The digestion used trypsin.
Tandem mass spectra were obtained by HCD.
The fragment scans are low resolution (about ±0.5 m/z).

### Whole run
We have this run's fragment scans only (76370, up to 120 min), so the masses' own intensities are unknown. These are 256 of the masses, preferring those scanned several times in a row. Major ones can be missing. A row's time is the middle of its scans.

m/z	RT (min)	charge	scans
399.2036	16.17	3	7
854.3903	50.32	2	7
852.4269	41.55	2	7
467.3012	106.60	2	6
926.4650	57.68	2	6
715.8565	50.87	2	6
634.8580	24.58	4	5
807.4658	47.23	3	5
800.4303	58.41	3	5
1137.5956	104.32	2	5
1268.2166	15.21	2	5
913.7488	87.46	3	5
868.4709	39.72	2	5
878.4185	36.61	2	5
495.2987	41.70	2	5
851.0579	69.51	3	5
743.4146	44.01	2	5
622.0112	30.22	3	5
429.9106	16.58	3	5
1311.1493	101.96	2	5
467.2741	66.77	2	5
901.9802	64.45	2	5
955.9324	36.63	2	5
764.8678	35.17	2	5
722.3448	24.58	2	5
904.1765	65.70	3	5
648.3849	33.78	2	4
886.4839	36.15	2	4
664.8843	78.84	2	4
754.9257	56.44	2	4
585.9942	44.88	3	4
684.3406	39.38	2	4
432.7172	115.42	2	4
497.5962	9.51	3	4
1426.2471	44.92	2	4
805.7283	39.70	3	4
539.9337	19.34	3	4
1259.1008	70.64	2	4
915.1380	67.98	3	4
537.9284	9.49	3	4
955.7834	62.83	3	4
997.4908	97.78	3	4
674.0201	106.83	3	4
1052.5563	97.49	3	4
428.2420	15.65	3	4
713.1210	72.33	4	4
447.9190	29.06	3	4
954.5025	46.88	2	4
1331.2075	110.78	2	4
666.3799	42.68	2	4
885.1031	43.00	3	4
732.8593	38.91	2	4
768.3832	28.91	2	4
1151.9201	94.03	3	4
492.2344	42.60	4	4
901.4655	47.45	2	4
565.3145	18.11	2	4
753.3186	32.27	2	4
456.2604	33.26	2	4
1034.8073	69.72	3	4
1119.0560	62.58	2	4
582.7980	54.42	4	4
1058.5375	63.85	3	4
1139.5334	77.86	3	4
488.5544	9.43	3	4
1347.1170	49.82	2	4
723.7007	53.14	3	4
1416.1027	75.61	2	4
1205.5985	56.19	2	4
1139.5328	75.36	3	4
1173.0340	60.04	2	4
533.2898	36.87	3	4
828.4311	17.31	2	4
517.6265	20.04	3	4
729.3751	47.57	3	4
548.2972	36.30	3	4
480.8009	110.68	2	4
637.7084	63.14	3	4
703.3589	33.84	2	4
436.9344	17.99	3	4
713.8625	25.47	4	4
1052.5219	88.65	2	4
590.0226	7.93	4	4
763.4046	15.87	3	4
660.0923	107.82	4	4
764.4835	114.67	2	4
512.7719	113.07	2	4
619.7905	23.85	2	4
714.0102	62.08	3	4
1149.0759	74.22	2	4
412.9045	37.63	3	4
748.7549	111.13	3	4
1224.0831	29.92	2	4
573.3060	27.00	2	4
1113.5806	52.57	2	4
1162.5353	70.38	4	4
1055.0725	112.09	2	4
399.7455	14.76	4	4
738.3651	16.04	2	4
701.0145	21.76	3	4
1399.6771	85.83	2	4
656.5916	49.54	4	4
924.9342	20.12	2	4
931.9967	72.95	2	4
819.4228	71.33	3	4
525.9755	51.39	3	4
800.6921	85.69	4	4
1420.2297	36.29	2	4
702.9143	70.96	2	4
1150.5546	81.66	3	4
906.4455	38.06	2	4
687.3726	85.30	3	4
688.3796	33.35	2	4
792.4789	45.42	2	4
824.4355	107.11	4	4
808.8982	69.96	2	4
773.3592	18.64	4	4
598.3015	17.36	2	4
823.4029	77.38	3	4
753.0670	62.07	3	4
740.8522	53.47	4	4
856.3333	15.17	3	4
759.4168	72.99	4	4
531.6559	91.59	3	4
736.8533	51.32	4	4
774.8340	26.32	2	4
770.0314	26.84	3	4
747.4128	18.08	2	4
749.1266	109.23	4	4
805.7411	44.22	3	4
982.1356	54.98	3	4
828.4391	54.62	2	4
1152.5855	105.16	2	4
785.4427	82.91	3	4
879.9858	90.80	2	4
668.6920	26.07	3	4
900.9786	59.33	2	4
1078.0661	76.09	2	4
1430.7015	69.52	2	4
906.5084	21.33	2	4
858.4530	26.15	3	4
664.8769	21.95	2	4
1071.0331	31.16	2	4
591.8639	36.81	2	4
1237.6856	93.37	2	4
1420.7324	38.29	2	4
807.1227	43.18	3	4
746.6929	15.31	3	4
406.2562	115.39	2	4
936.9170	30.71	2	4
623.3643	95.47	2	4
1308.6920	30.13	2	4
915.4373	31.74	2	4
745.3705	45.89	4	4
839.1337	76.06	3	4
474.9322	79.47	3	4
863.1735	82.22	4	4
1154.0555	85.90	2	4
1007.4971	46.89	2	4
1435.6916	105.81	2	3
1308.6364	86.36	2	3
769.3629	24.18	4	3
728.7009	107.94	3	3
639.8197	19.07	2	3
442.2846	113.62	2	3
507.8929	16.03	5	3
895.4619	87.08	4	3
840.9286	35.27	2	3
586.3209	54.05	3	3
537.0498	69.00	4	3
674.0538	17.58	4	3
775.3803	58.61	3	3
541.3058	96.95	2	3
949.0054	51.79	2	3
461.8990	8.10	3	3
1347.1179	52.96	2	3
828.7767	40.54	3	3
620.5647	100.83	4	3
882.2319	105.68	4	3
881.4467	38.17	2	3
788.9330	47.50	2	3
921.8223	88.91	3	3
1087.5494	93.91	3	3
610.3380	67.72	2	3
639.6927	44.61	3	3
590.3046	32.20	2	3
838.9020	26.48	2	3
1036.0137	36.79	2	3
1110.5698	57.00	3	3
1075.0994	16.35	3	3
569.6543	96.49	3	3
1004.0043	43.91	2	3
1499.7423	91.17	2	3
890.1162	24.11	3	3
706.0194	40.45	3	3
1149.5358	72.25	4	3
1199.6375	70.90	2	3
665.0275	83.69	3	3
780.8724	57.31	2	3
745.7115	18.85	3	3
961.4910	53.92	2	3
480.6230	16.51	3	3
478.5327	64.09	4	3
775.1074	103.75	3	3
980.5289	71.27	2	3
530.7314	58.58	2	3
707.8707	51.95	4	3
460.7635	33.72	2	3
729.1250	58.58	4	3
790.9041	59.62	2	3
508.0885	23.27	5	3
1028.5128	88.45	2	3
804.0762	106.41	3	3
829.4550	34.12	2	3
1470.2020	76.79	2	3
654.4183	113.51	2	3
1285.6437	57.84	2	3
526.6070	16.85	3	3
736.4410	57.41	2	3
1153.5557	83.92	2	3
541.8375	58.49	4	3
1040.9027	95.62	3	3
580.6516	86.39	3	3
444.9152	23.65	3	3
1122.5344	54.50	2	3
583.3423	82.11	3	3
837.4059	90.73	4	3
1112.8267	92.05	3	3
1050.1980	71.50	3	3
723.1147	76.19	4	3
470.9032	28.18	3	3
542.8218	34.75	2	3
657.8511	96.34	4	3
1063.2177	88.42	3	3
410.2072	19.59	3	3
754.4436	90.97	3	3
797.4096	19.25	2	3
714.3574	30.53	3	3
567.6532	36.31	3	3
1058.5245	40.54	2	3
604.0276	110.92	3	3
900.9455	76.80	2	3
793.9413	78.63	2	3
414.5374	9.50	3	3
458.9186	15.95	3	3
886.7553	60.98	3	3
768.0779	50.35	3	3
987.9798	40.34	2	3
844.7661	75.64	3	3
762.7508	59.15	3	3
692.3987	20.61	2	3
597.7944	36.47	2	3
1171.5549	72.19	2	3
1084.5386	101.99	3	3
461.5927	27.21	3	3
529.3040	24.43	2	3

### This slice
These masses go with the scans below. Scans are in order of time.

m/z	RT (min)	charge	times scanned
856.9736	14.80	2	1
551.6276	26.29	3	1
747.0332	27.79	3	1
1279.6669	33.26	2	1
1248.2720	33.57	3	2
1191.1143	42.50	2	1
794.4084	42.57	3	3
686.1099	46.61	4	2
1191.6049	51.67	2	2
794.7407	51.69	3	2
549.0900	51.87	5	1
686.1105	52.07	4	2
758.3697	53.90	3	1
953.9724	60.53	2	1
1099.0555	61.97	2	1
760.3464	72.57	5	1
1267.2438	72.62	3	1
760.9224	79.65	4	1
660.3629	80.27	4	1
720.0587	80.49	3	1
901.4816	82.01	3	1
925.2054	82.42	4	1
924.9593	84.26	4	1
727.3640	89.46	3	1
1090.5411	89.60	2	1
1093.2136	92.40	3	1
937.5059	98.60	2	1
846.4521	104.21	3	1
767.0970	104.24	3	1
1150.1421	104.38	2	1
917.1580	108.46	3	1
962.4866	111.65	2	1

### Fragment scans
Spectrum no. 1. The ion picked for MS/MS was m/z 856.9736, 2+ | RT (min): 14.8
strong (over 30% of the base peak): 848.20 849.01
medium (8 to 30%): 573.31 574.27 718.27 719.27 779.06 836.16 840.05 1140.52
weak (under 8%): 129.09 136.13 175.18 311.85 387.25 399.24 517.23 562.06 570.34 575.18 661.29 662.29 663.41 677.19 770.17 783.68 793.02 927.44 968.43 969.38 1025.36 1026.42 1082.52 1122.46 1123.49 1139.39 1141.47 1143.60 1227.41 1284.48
Peak assignments:
y1: 175.18
y3: 387.25
b3: 399.24
b5: 570.34
y5: 573.31
p-H2O 2+: 848.20
b9: 1025.36
b9 M+1: 1026.42
b10-H2O: 1122.46
b10-NH3: 1123.49
b10: 1140.52
b10 M+1: 1141.47
y10: 1143.60
Shortlist:
1. EIRGNRVTVDGEIVR: high, 90%

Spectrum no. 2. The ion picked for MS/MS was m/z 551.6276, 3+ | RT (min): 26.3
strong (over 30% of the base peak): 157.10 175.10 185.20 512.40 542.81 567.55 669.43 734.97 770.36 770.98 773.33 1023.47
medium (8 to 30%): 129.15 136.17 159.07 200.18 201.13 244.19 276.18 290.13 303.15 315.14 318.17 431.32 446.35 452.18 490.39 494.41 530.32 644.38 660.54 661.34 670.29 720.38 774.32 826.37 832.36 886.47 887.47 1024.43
Peak assignments:
a2 or y1-H2O: 157.10
W immonium: 159.07
y1: 175.10
b2: 185.20
y2: 303.15
y3: 431.32
y11 3+: 490.39
y8 2+: 512.40
y4: 530.32
y5: 644.38
y10-H2O 2+: 660.54
y10 2+: 669.43
y11 2+: 734.97
y12 2+: 770.36
y6: 773.33
y6 M+1: 774.32
y7: 886.47
y7 M+1: 887.47
y8: 1023.47
y8 M+1: 1024.43
Shortlist:
1. LAMWQHLENVKQR: very high, 99%

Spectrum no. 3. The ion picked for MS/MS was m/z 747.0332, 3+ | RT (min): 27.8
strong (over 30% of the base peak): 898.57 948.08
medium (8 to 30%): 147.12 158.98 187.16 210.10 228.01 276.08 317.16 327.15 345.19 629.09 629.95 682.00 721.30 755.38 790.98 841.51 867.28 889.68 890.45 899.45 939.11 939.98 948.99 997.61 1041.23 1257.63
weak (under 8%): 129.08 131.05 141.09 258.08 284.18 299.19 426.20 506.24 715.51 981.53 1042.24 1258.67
Peak assignments:
y1-H2O: 129.08
a2: 131.05
b2-H2O: 141.09
y1: 147.12
b2: 158.98
b3-H2O: 228.01
y2-H2O: 258.08
y2: 276.08
a4: 317.16
b4-H2O: 327.15
b4: 345.19
b5-H2O: 426.20
y4: 506.24
y11 2+: 682.00
y6: 721.30
y12 2+: 755.38
y13 2+: 790.98
y14 2+: 841.51
b16 2+: 867.28
y15 2+: 898.57
y16-H2O 2+: 939.11
y16 2+: 948.08
y17 2+: 997.61
y18 2+: 1041.23
Shortlist:
1. ASSVVNTAFEQREVSQTEEK: very high, 99%

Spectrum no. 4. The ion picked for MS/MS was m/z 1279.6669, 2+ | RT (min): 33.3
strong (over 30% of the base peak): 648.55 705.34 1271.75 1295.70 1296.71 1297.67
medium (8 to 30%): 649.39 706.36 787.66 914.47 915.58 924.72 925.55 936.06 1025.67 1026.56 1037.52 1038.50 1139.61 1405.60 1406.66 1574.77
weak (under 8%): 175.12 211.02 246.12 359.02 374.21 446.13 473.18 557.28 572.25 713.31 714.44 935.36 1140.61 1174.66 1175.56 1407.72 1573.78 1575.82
Peak assignments:
y1: 175.12
b2: 246.12
b3: 359.02
b4: 473.18
y5: 557.28
b5: 572.25
y7: 713.31
y15 2+: 787.66
b17-H2O 2+: 914.47
b10-NH3: 1025.67
b10-NH3 M+1: 1026.56
y10: 1037.52
y10 M+1: 1038.50
y11: 1174.66
y15: 1573.78
Shortlist:
1. NMINVALNN[+0.9840]GTLQHPVKGVHTGSR: moderate, 80%

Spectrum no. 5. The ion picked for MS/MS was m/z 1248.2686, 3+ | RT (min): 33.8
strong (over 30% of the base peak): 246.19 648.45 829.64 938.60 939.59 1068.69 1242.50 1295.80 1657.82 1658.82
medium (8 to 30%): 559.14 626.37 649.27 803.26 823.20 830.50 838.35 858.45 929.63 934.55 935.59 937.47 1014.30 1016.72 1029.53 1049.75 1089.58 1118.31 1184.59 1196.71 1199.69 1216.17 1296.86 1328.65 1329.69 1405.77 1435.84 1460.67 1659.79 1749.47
Peak assignments:
y2: 246.19
b16 2+: 858.45
y18 2+: 1014.30
b20 2+: 1049.75
y10: 1089.58
b21 2+: 1118.31
b22 2+: 1199.69
p-H2O 3+: 1242.50
y12-NH3: 1328.65
y12-NH3 M+1: 1329.69
y25 2+: 1435.84
b32 2+: 1749.47
Shortlist:
1. SGQAETLADHEGRHLLPSVVHYQQQGHSVGYDAR: low, 60%

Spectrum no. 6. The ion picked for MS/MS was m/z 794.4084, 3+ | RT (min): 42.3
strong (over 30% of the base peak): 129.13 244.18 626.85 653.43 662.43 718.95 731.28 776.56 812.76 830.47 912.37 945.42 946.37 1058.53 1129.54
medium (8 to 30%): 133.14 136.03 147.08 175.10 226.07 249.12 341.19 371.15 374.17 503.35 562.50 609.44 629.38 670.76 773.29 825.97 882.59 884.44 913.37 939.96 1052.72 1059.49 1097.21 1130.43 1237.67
Peak assignments:
Y immonium: 136.03
y1: 175.10
a2: 249.12
y4: 374.17
y5: 503.35
b10 2+: 626.85
y12 2+: 629.38
b11-H2O 2+: 653.43
b11 2+ or b5: 662.43
b12 2+: 718.95
y7: 731.28
b13 2+: 776.56
b14 2+: 825.97
y8: 830.47
b15 2+: 882.59
a7: 884.44
b7: 912.37
b7 M+1: 913.37
b16 2+: 939.96
y9: 945.42
y9 M+1: 946.37
y10: 1058.53
y10 M+1: 1059.49
y11: 1129.54
y11 M+1: 1130.43
Shortlist:
1. YINDRHLPDKAIDVIDEAGAR: very high, 99%

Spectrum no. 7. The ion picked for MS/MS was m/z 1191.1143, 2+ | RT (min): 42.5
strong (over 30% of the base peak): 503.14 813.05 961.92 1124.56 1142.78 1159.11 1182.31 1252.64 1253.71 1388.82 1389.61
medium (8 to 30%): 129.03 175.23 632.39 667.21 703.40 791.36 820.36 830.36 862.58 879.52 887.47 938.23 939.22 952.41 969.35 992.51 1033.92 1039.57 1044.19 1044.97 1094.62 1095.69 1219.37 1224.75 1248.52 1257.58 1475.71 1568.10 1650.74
Same neutral mass as scan 6, in a different charge state and at about the same time. Recurring here: that scan's y1, y5 and y8.
Peak assignments:
y1: 175.23
y5: 503.14
y8: 830.36
b8-NH3: 992.51
y19-H2O 2+: 1044.19
b9: 1124.56
p-H2O 2+: 1182.31
b10: 1252.64
b10 M+1: 1253.71
y12: 1257.58
b14: 1650.74
Shortlist:
1. YINDRHLPDKAIDVIDEAGAR: high, 90%

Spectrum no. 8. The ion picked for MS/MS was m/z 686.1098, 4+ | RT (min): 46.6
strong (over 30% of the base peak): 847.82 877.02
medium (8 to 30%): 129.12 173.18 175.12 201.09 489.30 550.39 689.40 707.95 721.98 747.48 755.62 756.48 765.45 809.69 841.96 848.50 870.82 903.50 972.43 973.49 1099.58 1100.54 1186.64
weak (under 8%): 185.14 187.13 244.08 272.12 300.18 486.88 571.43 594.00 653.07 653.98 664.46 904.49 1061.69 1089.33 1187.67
Peak assignments:
a2: 173.18
y1: 175.12
b4 2+: 187.13
b2: 201.09
y4: 489.30
y10 2+: 550.39
y11 2+: 594.00
y6: 689.40
y20 3+: 747.48
y22 3+: 809.69
y23 3+: 847.82
b16 2+ or y24-H2O 3+: 870.82
y24 3+: 877.02
y8: 903.50
y8 M+1: 904.49
b20-H2O 2+: 1061.69
y10: 1099.58
y10 M+1: 1100.54
y11: 1186.64
y11 M+1: 1187.67
Shortlist:
1. ISN[+0.9840]GEGVERVFQTHSPVVDSISVKR: moderate, 70%

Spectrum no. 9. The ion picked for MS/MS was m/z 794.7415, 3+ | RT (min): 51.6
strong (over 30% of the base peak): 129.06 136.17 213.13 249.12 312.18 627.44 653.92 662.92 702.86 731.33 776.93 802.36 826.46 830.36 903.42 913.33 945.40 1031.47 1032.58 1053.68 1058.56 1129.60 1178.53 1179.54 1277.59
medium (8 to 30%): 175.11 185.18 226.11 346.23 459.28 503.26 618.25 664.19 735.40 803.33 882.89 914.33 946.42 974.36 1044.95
Against scan 7, this peptide measures about 0.99 Da heavier. The peaks in common include that scan's y1, y5 and y8.
Peak assignments:
Y immonium: 136.17
y1: 175.11
a2: 249.12
y5: 503.26
y6: 618.25
b10 2+: 627.44
b11-H2O 2+: 653.92
b11 2+: 662.92
y19 3+: 702.86
y7: 731.33
y14 2+: 735.40
b13 2+: 776.93
b14 2+: 826.46
y8: 830.36
b15 2+: 882.89
b7: 913.33
b7 M+1: 914.33
y9: 945.40
y9 M+1: 946.42
b18-H2O 2+: 1031.47
y19-NH3 2+ or y19-H2O 2+: 1044.95
y19 2+: 1053.68
y10: 1058.56
y11: 1129.60
Shortlist:
1. YIN[+0.9840]DRHLPDKAIDVIDEAGAR: low, 60%
2. YINDR[+0.9840]HLPDKAIDVIDEAGAR: very low, 10%
The peaks do not settle the modification site.

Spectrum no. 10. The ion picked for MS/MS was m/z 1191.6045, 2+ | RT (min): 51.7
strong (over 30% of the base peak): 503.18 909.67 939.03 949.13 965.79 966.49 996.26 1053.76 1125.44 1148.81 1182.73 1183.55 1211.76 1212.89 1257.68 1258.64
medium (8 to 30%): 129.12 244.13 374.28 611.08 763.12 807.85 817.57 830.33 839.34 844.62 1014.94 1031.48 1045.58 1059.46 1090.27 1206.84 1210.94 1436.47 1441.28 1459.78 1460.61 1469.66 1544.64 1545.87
Peak assignments:
y4: 374.28
y5: 503.18
y8: 830.33
y18 2+: 996.26
y19 2+: 1053.76
b9: 1125.44
p-H2O 2+: 1182.73
y12: 1257.68
y12 M+1: 1258.64
y14: 1469.66
Shortlist:
1. YIN[+0.9840]DRHLPDKAIDVIDEAGAR: low, 40%

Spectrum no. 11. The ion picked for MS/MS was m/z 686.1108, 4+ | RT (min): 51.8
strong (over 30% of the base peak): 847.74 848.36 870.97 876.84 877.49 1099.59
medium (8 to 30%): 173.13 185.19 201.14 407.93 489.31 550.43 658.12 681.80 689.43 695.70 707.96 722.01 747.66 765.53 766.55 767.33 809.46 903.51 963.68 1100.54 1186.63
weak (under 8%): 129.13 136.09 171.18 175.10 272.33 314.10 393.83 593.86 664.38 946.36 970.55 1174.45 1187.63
Peak assignments:
a2: 173.13
y1: 175.10
b2: 201.14
y4: 489.31
y10 2+: 550.43
y11 2+: 593.86
p-H2O 4+: 681.80
y6: 689.43
y18 3+: 695.70
y20 3+: 747.66
y22 3+: 809.46
y23 3+: 847.74
y24 3+: 876.84
y8: 903.51
y10: 1099.59
y10 M+1: 1100.54
y11: 1186.63
y11 M+1: 1187.63
Shortlist:
1. ISN[+0.9840]GEGVERVFQTHSPVVDSISVKR: moderate, 70%
2. ISNGEGVERVFQ[+0.9840]THSPVVDSISVKR: very low, 5%
The peaks do not settle the modification site.

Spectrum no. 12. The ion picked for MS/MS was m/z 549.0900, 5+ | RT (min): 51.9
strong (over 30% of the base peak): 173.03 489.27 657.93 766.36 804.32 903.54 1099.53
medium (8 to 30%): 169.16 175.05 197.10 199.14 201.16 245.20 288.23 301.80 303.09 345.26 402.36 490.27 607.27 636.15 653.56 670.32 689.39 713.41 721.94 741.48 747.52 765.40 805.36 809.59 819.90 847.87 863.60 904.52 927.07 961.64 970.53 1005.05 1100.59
Peak assignments:
a2: 173.03
y1: 175.05
b2: 201.16
y4 2+: 245.20
a3: 288.23
y5 2+: 301.80
y2: 303.09
y6 2+ or a4: 345.26
y3: 402.36
y4: 489.27
y4 M+1: 490.27
y12-H2O 2+: 653.56
y6: 689.39
y20 3+: 747.52
y7: 804.32
y7 M+1: 805.36
y22 3+: 809.59
y23 3+: 847.87
y8: 903.54
y8 M+1: 904.52
y10: 1099.53
y10 M+1: 1100.59
Shortlist:
1. ISN[+0.9840]GEGVERVFQTHSPVVDSISVKR: high, 85%

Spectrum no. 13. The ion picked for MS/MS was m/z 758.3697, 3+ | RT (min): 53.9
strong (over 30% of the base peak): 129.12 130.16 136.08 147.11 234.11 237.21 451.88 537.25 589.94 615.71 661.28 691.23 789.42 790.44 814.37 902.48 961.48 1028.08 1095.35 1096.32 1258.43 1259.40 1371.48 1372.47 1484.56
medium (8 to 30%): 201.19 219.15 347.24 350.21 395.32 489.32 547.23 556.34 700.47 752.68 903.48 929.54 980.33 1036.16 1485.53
Peak assignments:
y1-H2O: 129.12
Y immonium: 136.08
y1: 147.11
y2: 234.11
y3: 347.24
y7 2+: 395.32
y8 2+: 451.88
y5: 547.23
y10 2+: 589.94
y6: 661.28
y17 3+: 691.23
p-H2O 3+: 752.68
y7: 789.42
y7 M+1: 790.44
y8: 902.48
y8 M+1: 903.48
b8: 980.33
y17 2+: 1036.16
b9: 1095.35
b9 M+1: 1096.32
b10: 1258.43
b10 M+1: 1259.40
b11: 1371.48
b11 M+1: 1372.47
b12: 1484.56
b12 M+1: 1485.53
Shortlist:
1. SDYEDRVDDYIIKNAEISK: very high, 99%

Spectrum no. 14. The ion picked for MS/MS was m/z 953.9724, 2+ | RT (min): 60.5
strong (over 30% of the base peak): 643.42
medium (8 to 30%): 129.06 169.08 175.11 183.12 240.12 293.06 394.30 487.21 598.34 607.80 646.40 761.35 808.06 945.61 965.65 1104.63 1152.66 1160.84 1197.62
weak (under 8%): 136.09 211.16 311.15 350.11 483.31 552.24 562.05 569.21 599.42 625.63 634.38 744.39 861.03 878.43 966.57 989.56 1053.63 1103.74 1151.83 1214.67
Peak assignments:
y1: 175.11
b2: 293.06
b3: 394.30
y10 2+: 607.80
y11-H2O 2+: 634.38
y11 2+: 643.42
y5: 646.40
y6-NH3: 744.39
y6: 761.35
y14 2+: 808.06
y8: 989.56
y10-NH3: 1197.62
y10: 1214.67
Shortlist:
1. YETIDAPQIDDLMARR: very high, 99%

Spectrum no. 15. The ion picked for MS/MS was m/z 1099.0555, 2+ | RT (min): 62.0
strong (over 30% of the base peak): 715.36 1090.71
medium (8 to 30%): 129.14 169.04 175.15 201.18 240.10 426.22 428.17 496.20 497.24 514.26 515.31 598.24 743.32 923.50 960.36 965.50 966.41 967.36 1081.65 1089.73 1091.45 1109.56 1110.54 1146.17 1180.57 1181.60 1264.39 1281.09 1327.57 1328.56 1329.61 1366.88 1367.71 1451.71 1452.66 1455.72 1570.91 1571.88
Peak assignments:
y1: 175.15
b3-NH3: 426.22
b4-H2O: 496.20
b4-NH3: 497.24
b4: 514.26
y8: 923.50
y10: 1109.56
y10 M+1: 1110.54
y11: 1180.57
y11 M+1: 1181.60
y12: 1327.57
y12 M+1: 1328.56
y13: 1455.72
y14: 1570.91
Shortlist:
1. QWQAIDKFAGENTIYGSIR: high, 90%

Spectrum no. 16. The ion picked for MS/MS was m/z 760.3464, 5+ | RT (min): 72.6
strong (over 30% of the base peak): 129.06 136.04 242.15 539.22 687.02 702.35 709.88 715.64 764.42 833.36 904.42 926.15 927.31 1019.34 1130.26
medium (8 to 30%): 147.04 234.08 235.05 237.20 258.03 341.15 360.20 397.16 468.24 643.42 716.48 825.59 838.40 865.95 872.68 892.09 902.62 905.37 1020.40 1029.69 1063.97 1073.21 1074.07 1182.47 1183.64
Peak assignments:
y1-H2O: 129.06
Y immonium: 136.04
y1: 147.04
y2: 234.08
y3: 397.16
y4: 468.24
y5: 539.22
b17 3+: 687.02
y6: 702.35
b18 3+: 715.64
b6: 764.42
y7: 833.36
y8: 904.42
y9: 1019.34
y9 M+1: 1020.40
b17 2+: 1029.69
b18-H2O 2+: 1063.97
b18 2+: 1073.21
y10: 1182.47
Shortlist:
1. SREFLMKDAYSFHTSQESLQETYDAMYAAYSK: very high, 99%

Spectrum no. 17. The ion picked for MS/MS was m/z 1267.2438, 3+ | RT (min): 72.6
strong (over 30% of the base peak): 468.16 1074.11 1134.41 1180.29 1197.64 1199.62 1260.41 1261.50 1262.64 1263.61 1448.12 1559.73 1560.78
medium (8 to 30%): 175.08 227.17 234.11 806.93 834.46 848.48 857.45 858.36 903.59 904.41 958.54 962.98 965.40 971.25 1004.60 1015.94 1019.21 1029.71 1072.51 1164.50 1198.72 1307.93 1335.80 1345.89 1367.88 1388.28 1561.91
Peak assignments:
b2-NH3: 227.17
y2: 234.11
y4: 468.16
b13 2+: 806.93
b14 2+: 857.45
y8: 904.41
b16 2+ or b24 3+: 965.40
y9: 1019.21
b17 2+: 1029.71
y10-H2O: 1164.50
p-H2O 3+: 1260.41
b24 2+: 1448.12
Shortlist:
1. SREFLMKDAYSFHTSQESLQETYDAMYAAYSK as its M+2 isotope: high, 85%

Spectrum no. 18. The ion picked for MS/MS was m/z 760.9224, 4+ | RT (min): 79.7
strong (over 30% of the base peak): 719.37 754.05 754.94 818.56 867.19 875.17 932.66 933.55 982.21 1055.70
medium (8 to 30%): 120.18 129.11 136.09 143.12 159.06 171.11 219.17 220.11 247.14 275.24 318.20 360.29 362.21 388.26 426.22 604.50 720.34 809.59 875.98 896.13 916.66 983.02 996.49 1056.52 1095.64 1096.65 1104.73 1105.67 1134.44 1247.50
Peak assignments: no assignments
Shortlist: no peptide assigned

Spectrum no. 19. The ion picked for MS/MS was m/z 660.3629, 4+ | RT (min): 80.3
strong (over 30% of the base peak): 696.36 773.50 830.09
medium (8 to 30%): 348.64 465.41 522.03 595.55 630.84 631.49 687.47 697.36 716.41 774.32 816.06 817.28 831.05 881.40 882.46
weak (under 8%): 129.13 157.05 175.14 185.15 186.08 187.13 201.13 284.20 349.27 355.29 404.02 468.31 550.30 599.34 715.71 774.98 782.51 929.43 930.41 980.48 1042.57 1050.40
Peak assignments:
y1-H2O: 129.13
y2: 284.20
y6 2+ or b6 2+: 348.64
y3: 355.29
b8 2+: 465.41
y4: 468.31
b9 2+: 522.03
b10 2+: 595.55
y5: 599.34
b11 2+: 630.84
b12 2+: 687.47
y6: 696.36
y6 M+1: 697.36
b14 2+: 773.50
b15 2+: 830.09
y8: 881.40
y8 M+1: 882.46
b8: 929.43
y9: 980.48
b9: 1042.57
Shortlist:
1. [-17.0265]-QLRTNVPHIFAIGDIVGQPMLAHK: very high, 99%

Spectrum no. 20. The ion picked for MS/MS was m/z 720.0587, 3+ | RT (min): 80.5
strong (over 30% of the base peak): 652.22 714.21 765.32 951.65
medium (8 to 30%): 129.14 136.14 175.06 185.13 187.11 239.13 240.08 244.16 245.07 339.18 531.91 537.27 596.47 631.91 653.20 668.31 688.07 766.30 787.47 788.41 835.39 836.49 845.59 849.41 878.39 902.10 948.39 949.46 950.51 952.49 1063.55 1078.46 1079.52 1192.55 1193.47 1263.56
Peak assignments:
b2 2+: 129.14
Y immonium: 136.14
y1: 175.06
b2-H2O: 239.13
b2-NH3: 240.08
b3-NH3: 339.18
b9-H2O 2+: 531.91
y4: 537.27
b10-H2O 2+: 596.47
b11-H2O 2+: 631.91
y5: 652.22
y5 M+1: 653.20
p-H2O 3+: 714.21
y6: 765.32
y6 M+1: 766.30
y13 2+: 788.41
b7-NH3: 835.39
y14 2+: 845.59
y7: 878.39
y15 2+: 902.10
y8: 949.46
y8 M+1: 950.51
y16 2+: 951.65
b9-NH3: 1063.55
y9: 1078.46
b10-NH3: 1192.55
y10: 1193.47
Shortlist:
1. QQVLNRLIDEALLDQYAR: very high, 99%

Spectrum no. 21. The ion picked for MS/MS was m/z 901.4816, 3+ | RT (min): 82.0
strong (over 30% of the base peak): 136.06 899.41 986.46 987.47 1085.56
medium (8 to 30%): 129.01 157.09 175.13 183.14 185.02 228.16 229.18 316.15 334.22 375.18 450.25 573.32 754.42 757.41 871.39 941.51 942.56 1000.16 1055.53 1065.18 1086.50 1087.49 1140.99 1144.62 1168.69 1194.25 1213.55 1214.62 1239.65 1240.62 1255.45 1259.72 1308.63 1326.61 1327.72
Peak assignments:
Y immonium: 136.06
a2 or y1-H2O: 157.09
y1: 175.13
b2: 185.02
b3: 316.15
y3: 375.18
y8 2+: 450.25
y5: 573.32
y8: 899.41
b9: 941.51
y9: 986.46
y9 M+1: 987.47
b10: 1055.53
y10: 1085.56
y10 M+1: 1086.50
y21 2+: 1144.62
b11: 1168.69
y22 2+: 1194.25
y11: 1213.55
y11 M+1: 1214.62
b12: 1239.65
b12 M+1: 1240.62
y23 2+: 1259.72
b13-H2O: 1308.63
b13: 1326.61
b13 M+1: 1327.72
Shortlist:
1. AIMVN[+0.9840]GRVVNIASYQVSPNDVVSIR: high, 85%

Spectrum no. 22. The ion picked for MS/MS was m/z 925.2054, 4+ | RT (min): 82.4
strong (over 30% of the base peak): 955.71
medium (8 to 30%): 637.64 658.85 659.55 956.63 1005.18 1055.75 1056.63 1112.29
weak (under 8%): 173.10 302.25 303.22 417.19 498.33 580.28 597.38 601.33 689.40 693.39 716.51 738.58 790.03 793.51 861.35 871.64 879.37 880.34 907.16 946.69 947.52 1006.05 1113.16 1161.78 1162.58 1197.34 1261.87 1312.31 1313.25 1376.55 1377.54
Peak assignments:
b2: 173.10
b3: 302.25
y3: 303.22
b4: 417.19
b5: 580.28
y11 2+: 601.33
y17 3+: 637.64
y12 2+: 658.85
b6: 693.39
y13 2+: 716.51
y14 2+: 790.03
b8-H2O: 861.35
y15 2+: 871.64
b8: 879.37
b8 M+1: 880.34
y16 2+: 907.16
y17 2+: 955.71
y18 2+: 1005.18
y19 2+: 1055.75
y20 2+: 1112.29
y21 2+: 1161.78
y22 2+: 1197.34
y23 2+: 1261.87
y24 2+: 1312.31
b13: 1376.55
b13 M+1: 1377.54
Shortlist:
1. TAEDYLGEPVTEAVITVPAYFN[+0.9840]DAQRQATKDAGR: high, 90%

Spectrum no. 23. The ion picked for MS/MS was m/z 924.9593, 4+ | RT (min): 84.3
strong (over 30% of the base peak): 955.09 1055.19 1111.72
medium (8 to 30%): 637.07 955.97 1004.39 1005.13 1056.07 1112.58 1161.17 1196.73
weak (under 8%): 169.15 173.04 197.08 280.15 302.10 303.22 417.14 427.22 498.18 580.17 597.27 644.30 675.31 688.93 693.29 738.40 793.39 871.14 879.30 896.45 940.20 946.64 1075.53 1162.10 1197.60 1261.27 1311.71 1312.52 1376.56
Relative to scan 22, the neutral mass is about 0.98 Da lighter. The peaks in common include that scan's b2, b3, b4, b5, b6, b8, b13 and y3.
Peak assignments:
b2: 173.04
b3: 302.10
y3: 303.22
b4: 417.14
b5: 580.17
y17 3+: 637.07
b6-H2O: 675.31
b6: 693.29
b8: 879.30
y26 3+: 940.20
y17 2+: 955.09
y18 2+: 1004.39
y19 2+: 1055.19
b10: 1075.53
y20 2+: 1111.72
y21 2+: 1161.17
y22 2+: 1196.73
y23 2+: 1261.27
y24 2+: 1311.71
b13: 1376.56
Shortlist:
1. TAEDYLGEPVTEAVITVPAYFNDAQRQATKDAGR: high, 90%

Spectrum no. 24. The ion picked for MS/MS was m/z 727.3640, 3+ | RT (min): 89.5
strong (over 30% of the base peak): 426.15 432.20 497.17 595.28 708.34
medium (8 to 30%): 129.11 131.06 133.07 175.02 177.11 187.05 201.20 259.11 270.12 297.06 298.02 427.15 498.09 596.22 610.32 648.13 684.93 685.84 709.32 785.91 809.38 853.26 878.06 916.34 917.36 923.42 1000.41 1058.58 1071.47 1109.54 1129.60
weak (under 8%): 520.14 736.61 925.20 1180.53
Against scan 15, this peptide measures about 17.03 Da lighter. Shared peaks include scan 15's y1, y8, y10 and y11. Moved by the same mass: that scan's b4 to 497.17.
Peak assignments:
y1: 175.02
y2-H2O or a2: 270.12
b2: 298.02
b3: 426.15
y4: 432.20
b4: 497.17
b4 M+1: 498.09
y5: 595.28
y5 M+1: 596.22
b5: 610.32
y6: 708.34
y6 M+1: 709.32
b13 2+: 736.61
y14 2+: 785.91
y7: 809.38
b7: 853.26
y16 2+: 878.06
y8: 923.42
b8: 1000.41
b9: 1071.47
y10: 1109.54
y11: 1180.53
Shortlist:
1. [-17.0265]-QWQAIDKFAGENTIYGSIR: very high, 99%

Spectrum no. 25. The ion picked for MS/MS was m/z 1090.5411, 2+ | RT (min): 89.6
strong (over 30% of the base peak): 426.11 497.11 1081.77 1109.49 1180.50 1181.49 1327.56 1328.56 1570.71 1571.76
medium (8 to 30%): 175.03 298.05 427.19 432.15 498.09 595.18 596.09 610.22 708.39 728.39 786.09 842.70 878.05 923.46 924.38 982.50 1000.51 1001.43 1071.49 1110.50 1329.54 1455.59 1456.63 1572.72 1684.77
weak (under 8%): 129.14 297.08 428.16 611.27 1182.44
The same neutral mass as scan 24, in a different charge state and at about the same time. Recurring here: scan 24's y4, y5, y6, y8, y10, y11, y14 2+ and y16 2+.
Peak assignments:
y1: 175.03
b2: 298.05
b3: 426.11
b3 M+1: 427.19
y4: 432.15
b4: 497.11
b4 M+1: 498.09
y5: 595.18
y5 M+1: 596.09
b5: 610.22
b5 M+1: 611.27
y6: 708.39
y13 2+: 728.39
y14 2+: 786.09
y15 2+: 842.70
y16 2+: 878.05
y8: 923.46
y8 M+1: 924.38
b8-H2O: 982.50
b8: 1000.51
b8 M+1: 1001.43
b9: 1071.49
p-H2O 2+: 1081.77
y10: 1109.49
y11: 1180.50
y11 M+1: 1181.49
y12: 1327.56
y12 M+1: 1328.56
y13 or b13-NH3: 1455.59
y14: 1570.71
y14 M+1: 1571.76
Shortlist:
1. [-17.0265]-QWQAIDKFAGENTIYGSIR: very high, 99%

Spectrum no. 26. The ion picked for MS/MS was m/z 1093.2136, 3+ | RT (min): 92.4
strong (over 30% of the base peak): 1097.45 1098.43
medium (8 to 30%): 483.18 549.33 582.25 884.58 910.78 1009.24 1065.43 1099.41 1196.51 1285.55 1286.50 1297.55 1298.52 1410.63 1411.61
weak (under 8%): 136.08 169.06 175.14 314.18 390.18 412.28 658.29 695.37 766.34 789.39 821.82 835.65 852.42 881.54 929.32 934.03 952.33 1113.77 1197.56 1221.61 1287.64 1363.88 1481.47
Peak assignments:
Y immonium: 136.08
y1: 175.14
y3: 390.18
y9 2+: 549.33
y6: 766.34
b16 2+: 884.58
y7: 929.32
y19 2+: 1065.43
y9: 1097.45
y9 M+1: 1098.43
y10: 1196.51
y10 M+1: 1197.56
y11: 1297.55
y11 M+1: 1298.52
y12: 1410.63
y12 M+1: 1411.61
Shortlist:
1. MK[+43.0058]EIAEAYLGHPVTNAVITVPAYFNDSQR: very low, 25%
2. [+43.0058]-MKEIAEAYLGHPVTNAVITVPAYFNDSQR: very low, 5%
The peaks do not settle the modification site.

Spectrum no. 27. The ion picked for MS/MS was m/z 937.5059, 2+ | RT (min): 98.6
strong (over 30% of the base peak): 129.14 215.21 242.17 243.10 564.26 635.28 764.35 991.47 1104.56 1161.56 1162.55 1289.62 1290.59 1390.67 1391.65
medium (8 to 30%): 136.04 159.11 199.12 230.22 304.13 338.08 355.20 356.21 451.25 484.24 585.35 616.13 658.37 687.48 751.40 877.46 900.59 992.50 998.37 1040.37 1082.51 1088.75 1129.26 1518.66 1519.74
Peak assignments:
a2: 215.21
b2: 243.10
y2: 304.13
b3-H2O: 338.08
b3: 356.21
y3: 451.25
b4: 484.24
y4: 564.26
b5: 585.35
y5: 635.28
y6: 764.35
y7: 877.46
y8: 991.47
y8 M+1: 992.50
y9: 1104.56
y10: 1161.56
y10 M+1: 1162.55
y11: 1289.62
y11 M+1: 1290.59
y12: 1390.67
y12 M+1: 1391.65
y13: 1518.66
y13 M+1: 1519.74
Shortlist:
1. EILQTQGLNIEALFRE: very high, 99%

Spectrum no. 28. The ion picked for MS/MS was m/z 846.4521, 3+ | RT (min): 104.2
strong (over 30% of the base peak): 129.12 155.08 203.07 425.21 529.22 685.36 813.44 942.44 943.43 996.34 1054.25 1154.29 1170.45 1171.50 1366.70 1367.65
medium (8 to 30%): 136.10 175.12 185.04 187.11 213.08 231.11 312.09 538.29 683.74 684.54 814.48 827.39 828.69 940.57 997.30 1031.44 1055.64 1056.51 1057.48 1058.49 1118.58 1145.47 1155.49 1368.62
Peak assignments:
y1: 175.12
a2: 203.07
b2-H2O or y3 2+: 213.08
b2: 231.11
y3: 425.21
b10 2+: 529.22
y4: 538.29
y11 2+: 683.74
y5: 685.36
y6: 813.44
y6 M+1: 814.48
y7: 942.44
y17 2+: 996.34
y8: 1055.64
b10: 1057.48
y19 2+: 1118.58
b11: 1170.45
y11: 1366.70
Shortlist:
1. VMAEN[+0.9840]GRLNALPDVLEQFIHLR as its M+1 isotope: high, 85%

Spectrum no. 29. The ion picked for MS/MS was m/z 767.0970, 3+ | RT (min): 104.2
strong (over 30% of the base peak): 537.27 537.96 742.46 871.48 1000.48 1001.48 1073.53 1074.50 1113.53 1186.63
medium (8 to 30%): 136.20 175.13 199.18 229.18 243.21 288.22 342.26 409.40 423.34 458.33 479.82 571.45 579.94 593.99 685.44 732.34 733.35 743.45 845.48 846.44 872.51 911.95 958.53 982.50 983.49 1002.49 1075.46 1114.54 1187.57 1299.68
Peak assignments:
y1: 175.13
y2: 288.22
b8 2+: 423.34
y4: 458.33
b9 2+: 479.82
b10 2+: 537.27
y5: 571.45
b11 2+: 593.99
y6: 685.44
b7: 732.34
b7 M+1: 733.35
y7: 742.46
y7 M+1: 743.45
b8: 845.48
b8 M+1: 846.44
y8: 871.48
y8 M+1: 872.51
b9: 958.53
y9-H2O: 982.50
y9: 1000.48
y9 M+1: 1001.48
b10: 1073.53
b10 M+1: 1074.50
y10: 1113.53
y10 M+1: 1114.54
b11: 1186.63
b11 M+1: 1187.57
b12: 1299.68
Shortlist:
1. YGNRGLALLDLIEEGNLGLIR: very high, 99%

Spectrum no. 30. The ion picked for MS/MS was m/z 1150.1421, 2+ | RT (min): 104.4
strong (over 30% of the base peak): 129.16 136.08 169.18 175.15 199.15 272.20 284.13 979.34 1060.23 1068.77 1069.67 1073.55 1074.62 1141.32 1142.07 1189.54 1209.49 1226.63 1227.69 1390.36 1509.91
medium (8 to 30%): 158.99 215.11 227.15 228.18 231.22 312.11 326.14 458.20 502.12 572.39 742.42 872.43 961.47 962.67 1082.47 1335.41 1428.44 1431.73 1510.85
The same neutral mass as scan 29, at another charge and at about the same time. The peaks in common include that scan's b10, y1, y4 and y7.
Peak assignments:
y1: 175.15
y4: 458.20
y7: 742.42
y20 2+: 1068.77
b10: 1073.55
b10 M+1: 1074.62
p-H2O 2+: 1141.32
p-NH3 2+: 1142.07
y11: 1226.63
y11 M+1: 1227.69
Shortlist:
1. YGNRGLALLDLIEEGNLGLIR: high, 90%

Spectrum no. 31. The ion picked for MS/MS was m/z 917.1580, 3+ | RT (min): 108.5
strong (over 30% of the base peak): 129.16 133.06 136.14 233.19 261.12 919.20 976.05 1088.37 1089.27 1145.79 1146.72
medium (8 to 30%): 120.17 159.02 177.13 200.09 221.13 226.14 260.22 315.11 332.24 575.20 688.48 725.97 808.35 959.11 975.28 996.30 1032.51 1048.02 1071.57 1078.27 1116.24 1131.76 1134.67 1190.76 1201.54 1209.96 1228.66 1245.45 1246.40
Peak assignments:
F immonium: 120.17
y1-H2O: 129.16
Y immonium: 136.14
a2: 233.19
y2: 260.22
b2: 261.12
b3: 332.24
b5: 575.20
y19 3+: 725.97
y16 2+: 919.20
y19 2+: 1088.37
y20 2+: 1145.79
y21 2+: 1209.96
Shortlist:
1. LFAQDPQLYADIIMSSERNLALIK: high, 90%

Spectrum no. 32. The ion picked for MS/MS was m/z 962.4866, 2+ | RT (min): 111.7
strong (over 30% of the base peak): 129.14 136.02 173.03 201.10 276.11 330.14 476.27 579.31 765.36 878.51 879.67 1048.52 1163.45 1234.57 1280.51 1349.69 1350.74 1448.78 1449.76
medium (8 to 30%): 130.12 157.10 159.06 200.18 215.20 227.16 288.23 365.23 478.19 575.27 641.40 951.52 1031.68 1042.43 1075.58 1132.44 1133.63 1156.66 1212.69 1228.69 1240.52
Peak assignments:
y1-H2O: 129.14
a2: 173.03
b2: 201.10
y2: 276.11
b3-H2O: 330.14
b4: 476.27
y4: 478.19
b5: 575.27
y5: 579.31
y7: 765.36
y8: 878.51
y10: 1048.52
y11: 1163.45
b12-H2O: 1228.69
y12: 1234.57
y13: 1349.69
y13 M+1: 1350.74
y14: 1448.78
y14 M+1: 1449.76
Shortlist:
1. VTFQVDADGLLSVTAMEK: very high, 99%

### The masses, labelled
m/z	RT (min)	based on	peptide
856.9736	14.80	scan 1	EIRGNRVTVDGEIVR
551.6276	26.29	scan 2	LAMWQHLENVKQR
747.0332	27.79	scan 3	ASSVVNTAFEQREVSQTEEK
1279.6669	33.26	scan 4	NMINVALNN[+0.9840]GTLQHPVKGVHTGSR (uncertain)
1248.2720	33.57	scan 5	SGQAETLADHEGRHLLPSVVHYQQQGHSVGYDAR (uncertain)
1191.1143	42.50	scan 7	YINDRHLPDKAIDVIDEAGAR
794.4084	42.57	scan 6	YINDRHLPDKAIDVIDEAGAR
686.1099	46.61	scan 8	ISN[+0.9840]GEGVERVFQTHSPVVDSISVKR (uncertain)
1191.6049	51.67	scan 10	YIN[+0.9840]DRHLPDKAIDVIDEAGAR (only a guess)
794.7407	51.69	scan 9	YIN[+0.9840]DRHLPDKAIDVIDEAGAR (uncertain)
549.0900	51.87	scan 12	ISN[+0.9840]GEGVERVFQTHSPVVDSISVKR
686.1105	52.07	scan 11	ISN[+0.9840]GEGVERVFQTHSPVVDSISVKR (uncertain)
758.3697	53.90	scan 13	SDYEDRVDDYIIKNAEISK
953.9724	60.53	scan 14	YETIDAPQIDDLMARR
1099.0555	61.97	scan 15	QWQAIDKFAGENTIYGSIR
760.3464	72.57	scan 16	SREFLMKDAYSFHTSQESLQETYDAMYAAYSK
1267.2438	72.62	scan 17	SREFLMKDAYSFHTSQESLQETYDAMYAAYSK as its M+2 isotope
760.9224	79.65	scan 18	unassigned
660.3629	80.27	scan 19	[-17.0265]-QLRTNVPHIFAIGDIVGQPMLAHK
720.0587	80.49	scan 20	QQVLNRLIDEALLDQYAR
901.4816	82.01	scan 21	AIMVN[+0.9840]GRVVNIASYQVSPNDVVSIR
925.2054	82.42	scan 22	TAEDYLGEPVTEAVITVPAYFN[+0.9840]DAQRQATKDAGR
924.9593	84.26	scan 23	TAEDYLGEPVTEAVITVPAYFNDAQRQATKDAGR
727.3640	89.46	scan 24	[-17.0265]-QWQAIDKFAGENTIYGSIR
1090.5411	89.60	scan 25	[-17.0265]-QWQAIDKFAGENTIYGSIR
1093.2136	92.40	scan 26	MK[+43.0058]EIAEAYLGHPVTNAVITVPAYFNDSQR (only a guess)
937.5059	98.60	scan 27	EILQTQGLNIEALFRE
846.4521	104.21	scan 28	VMAEN[+0.9840]GRLNALPDVLEQFIHLR as its M+1 isotope
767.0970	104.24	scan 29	YGNRGLALLDLIEEGNLGLIR
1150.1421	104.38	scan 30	YGNRGLALLDLIEEGNLGLIR
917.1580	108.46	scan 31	LFAQDPQLYADIIMSSERNLALIK
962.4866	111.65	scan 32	VTFQVDADGLLSVTAMEK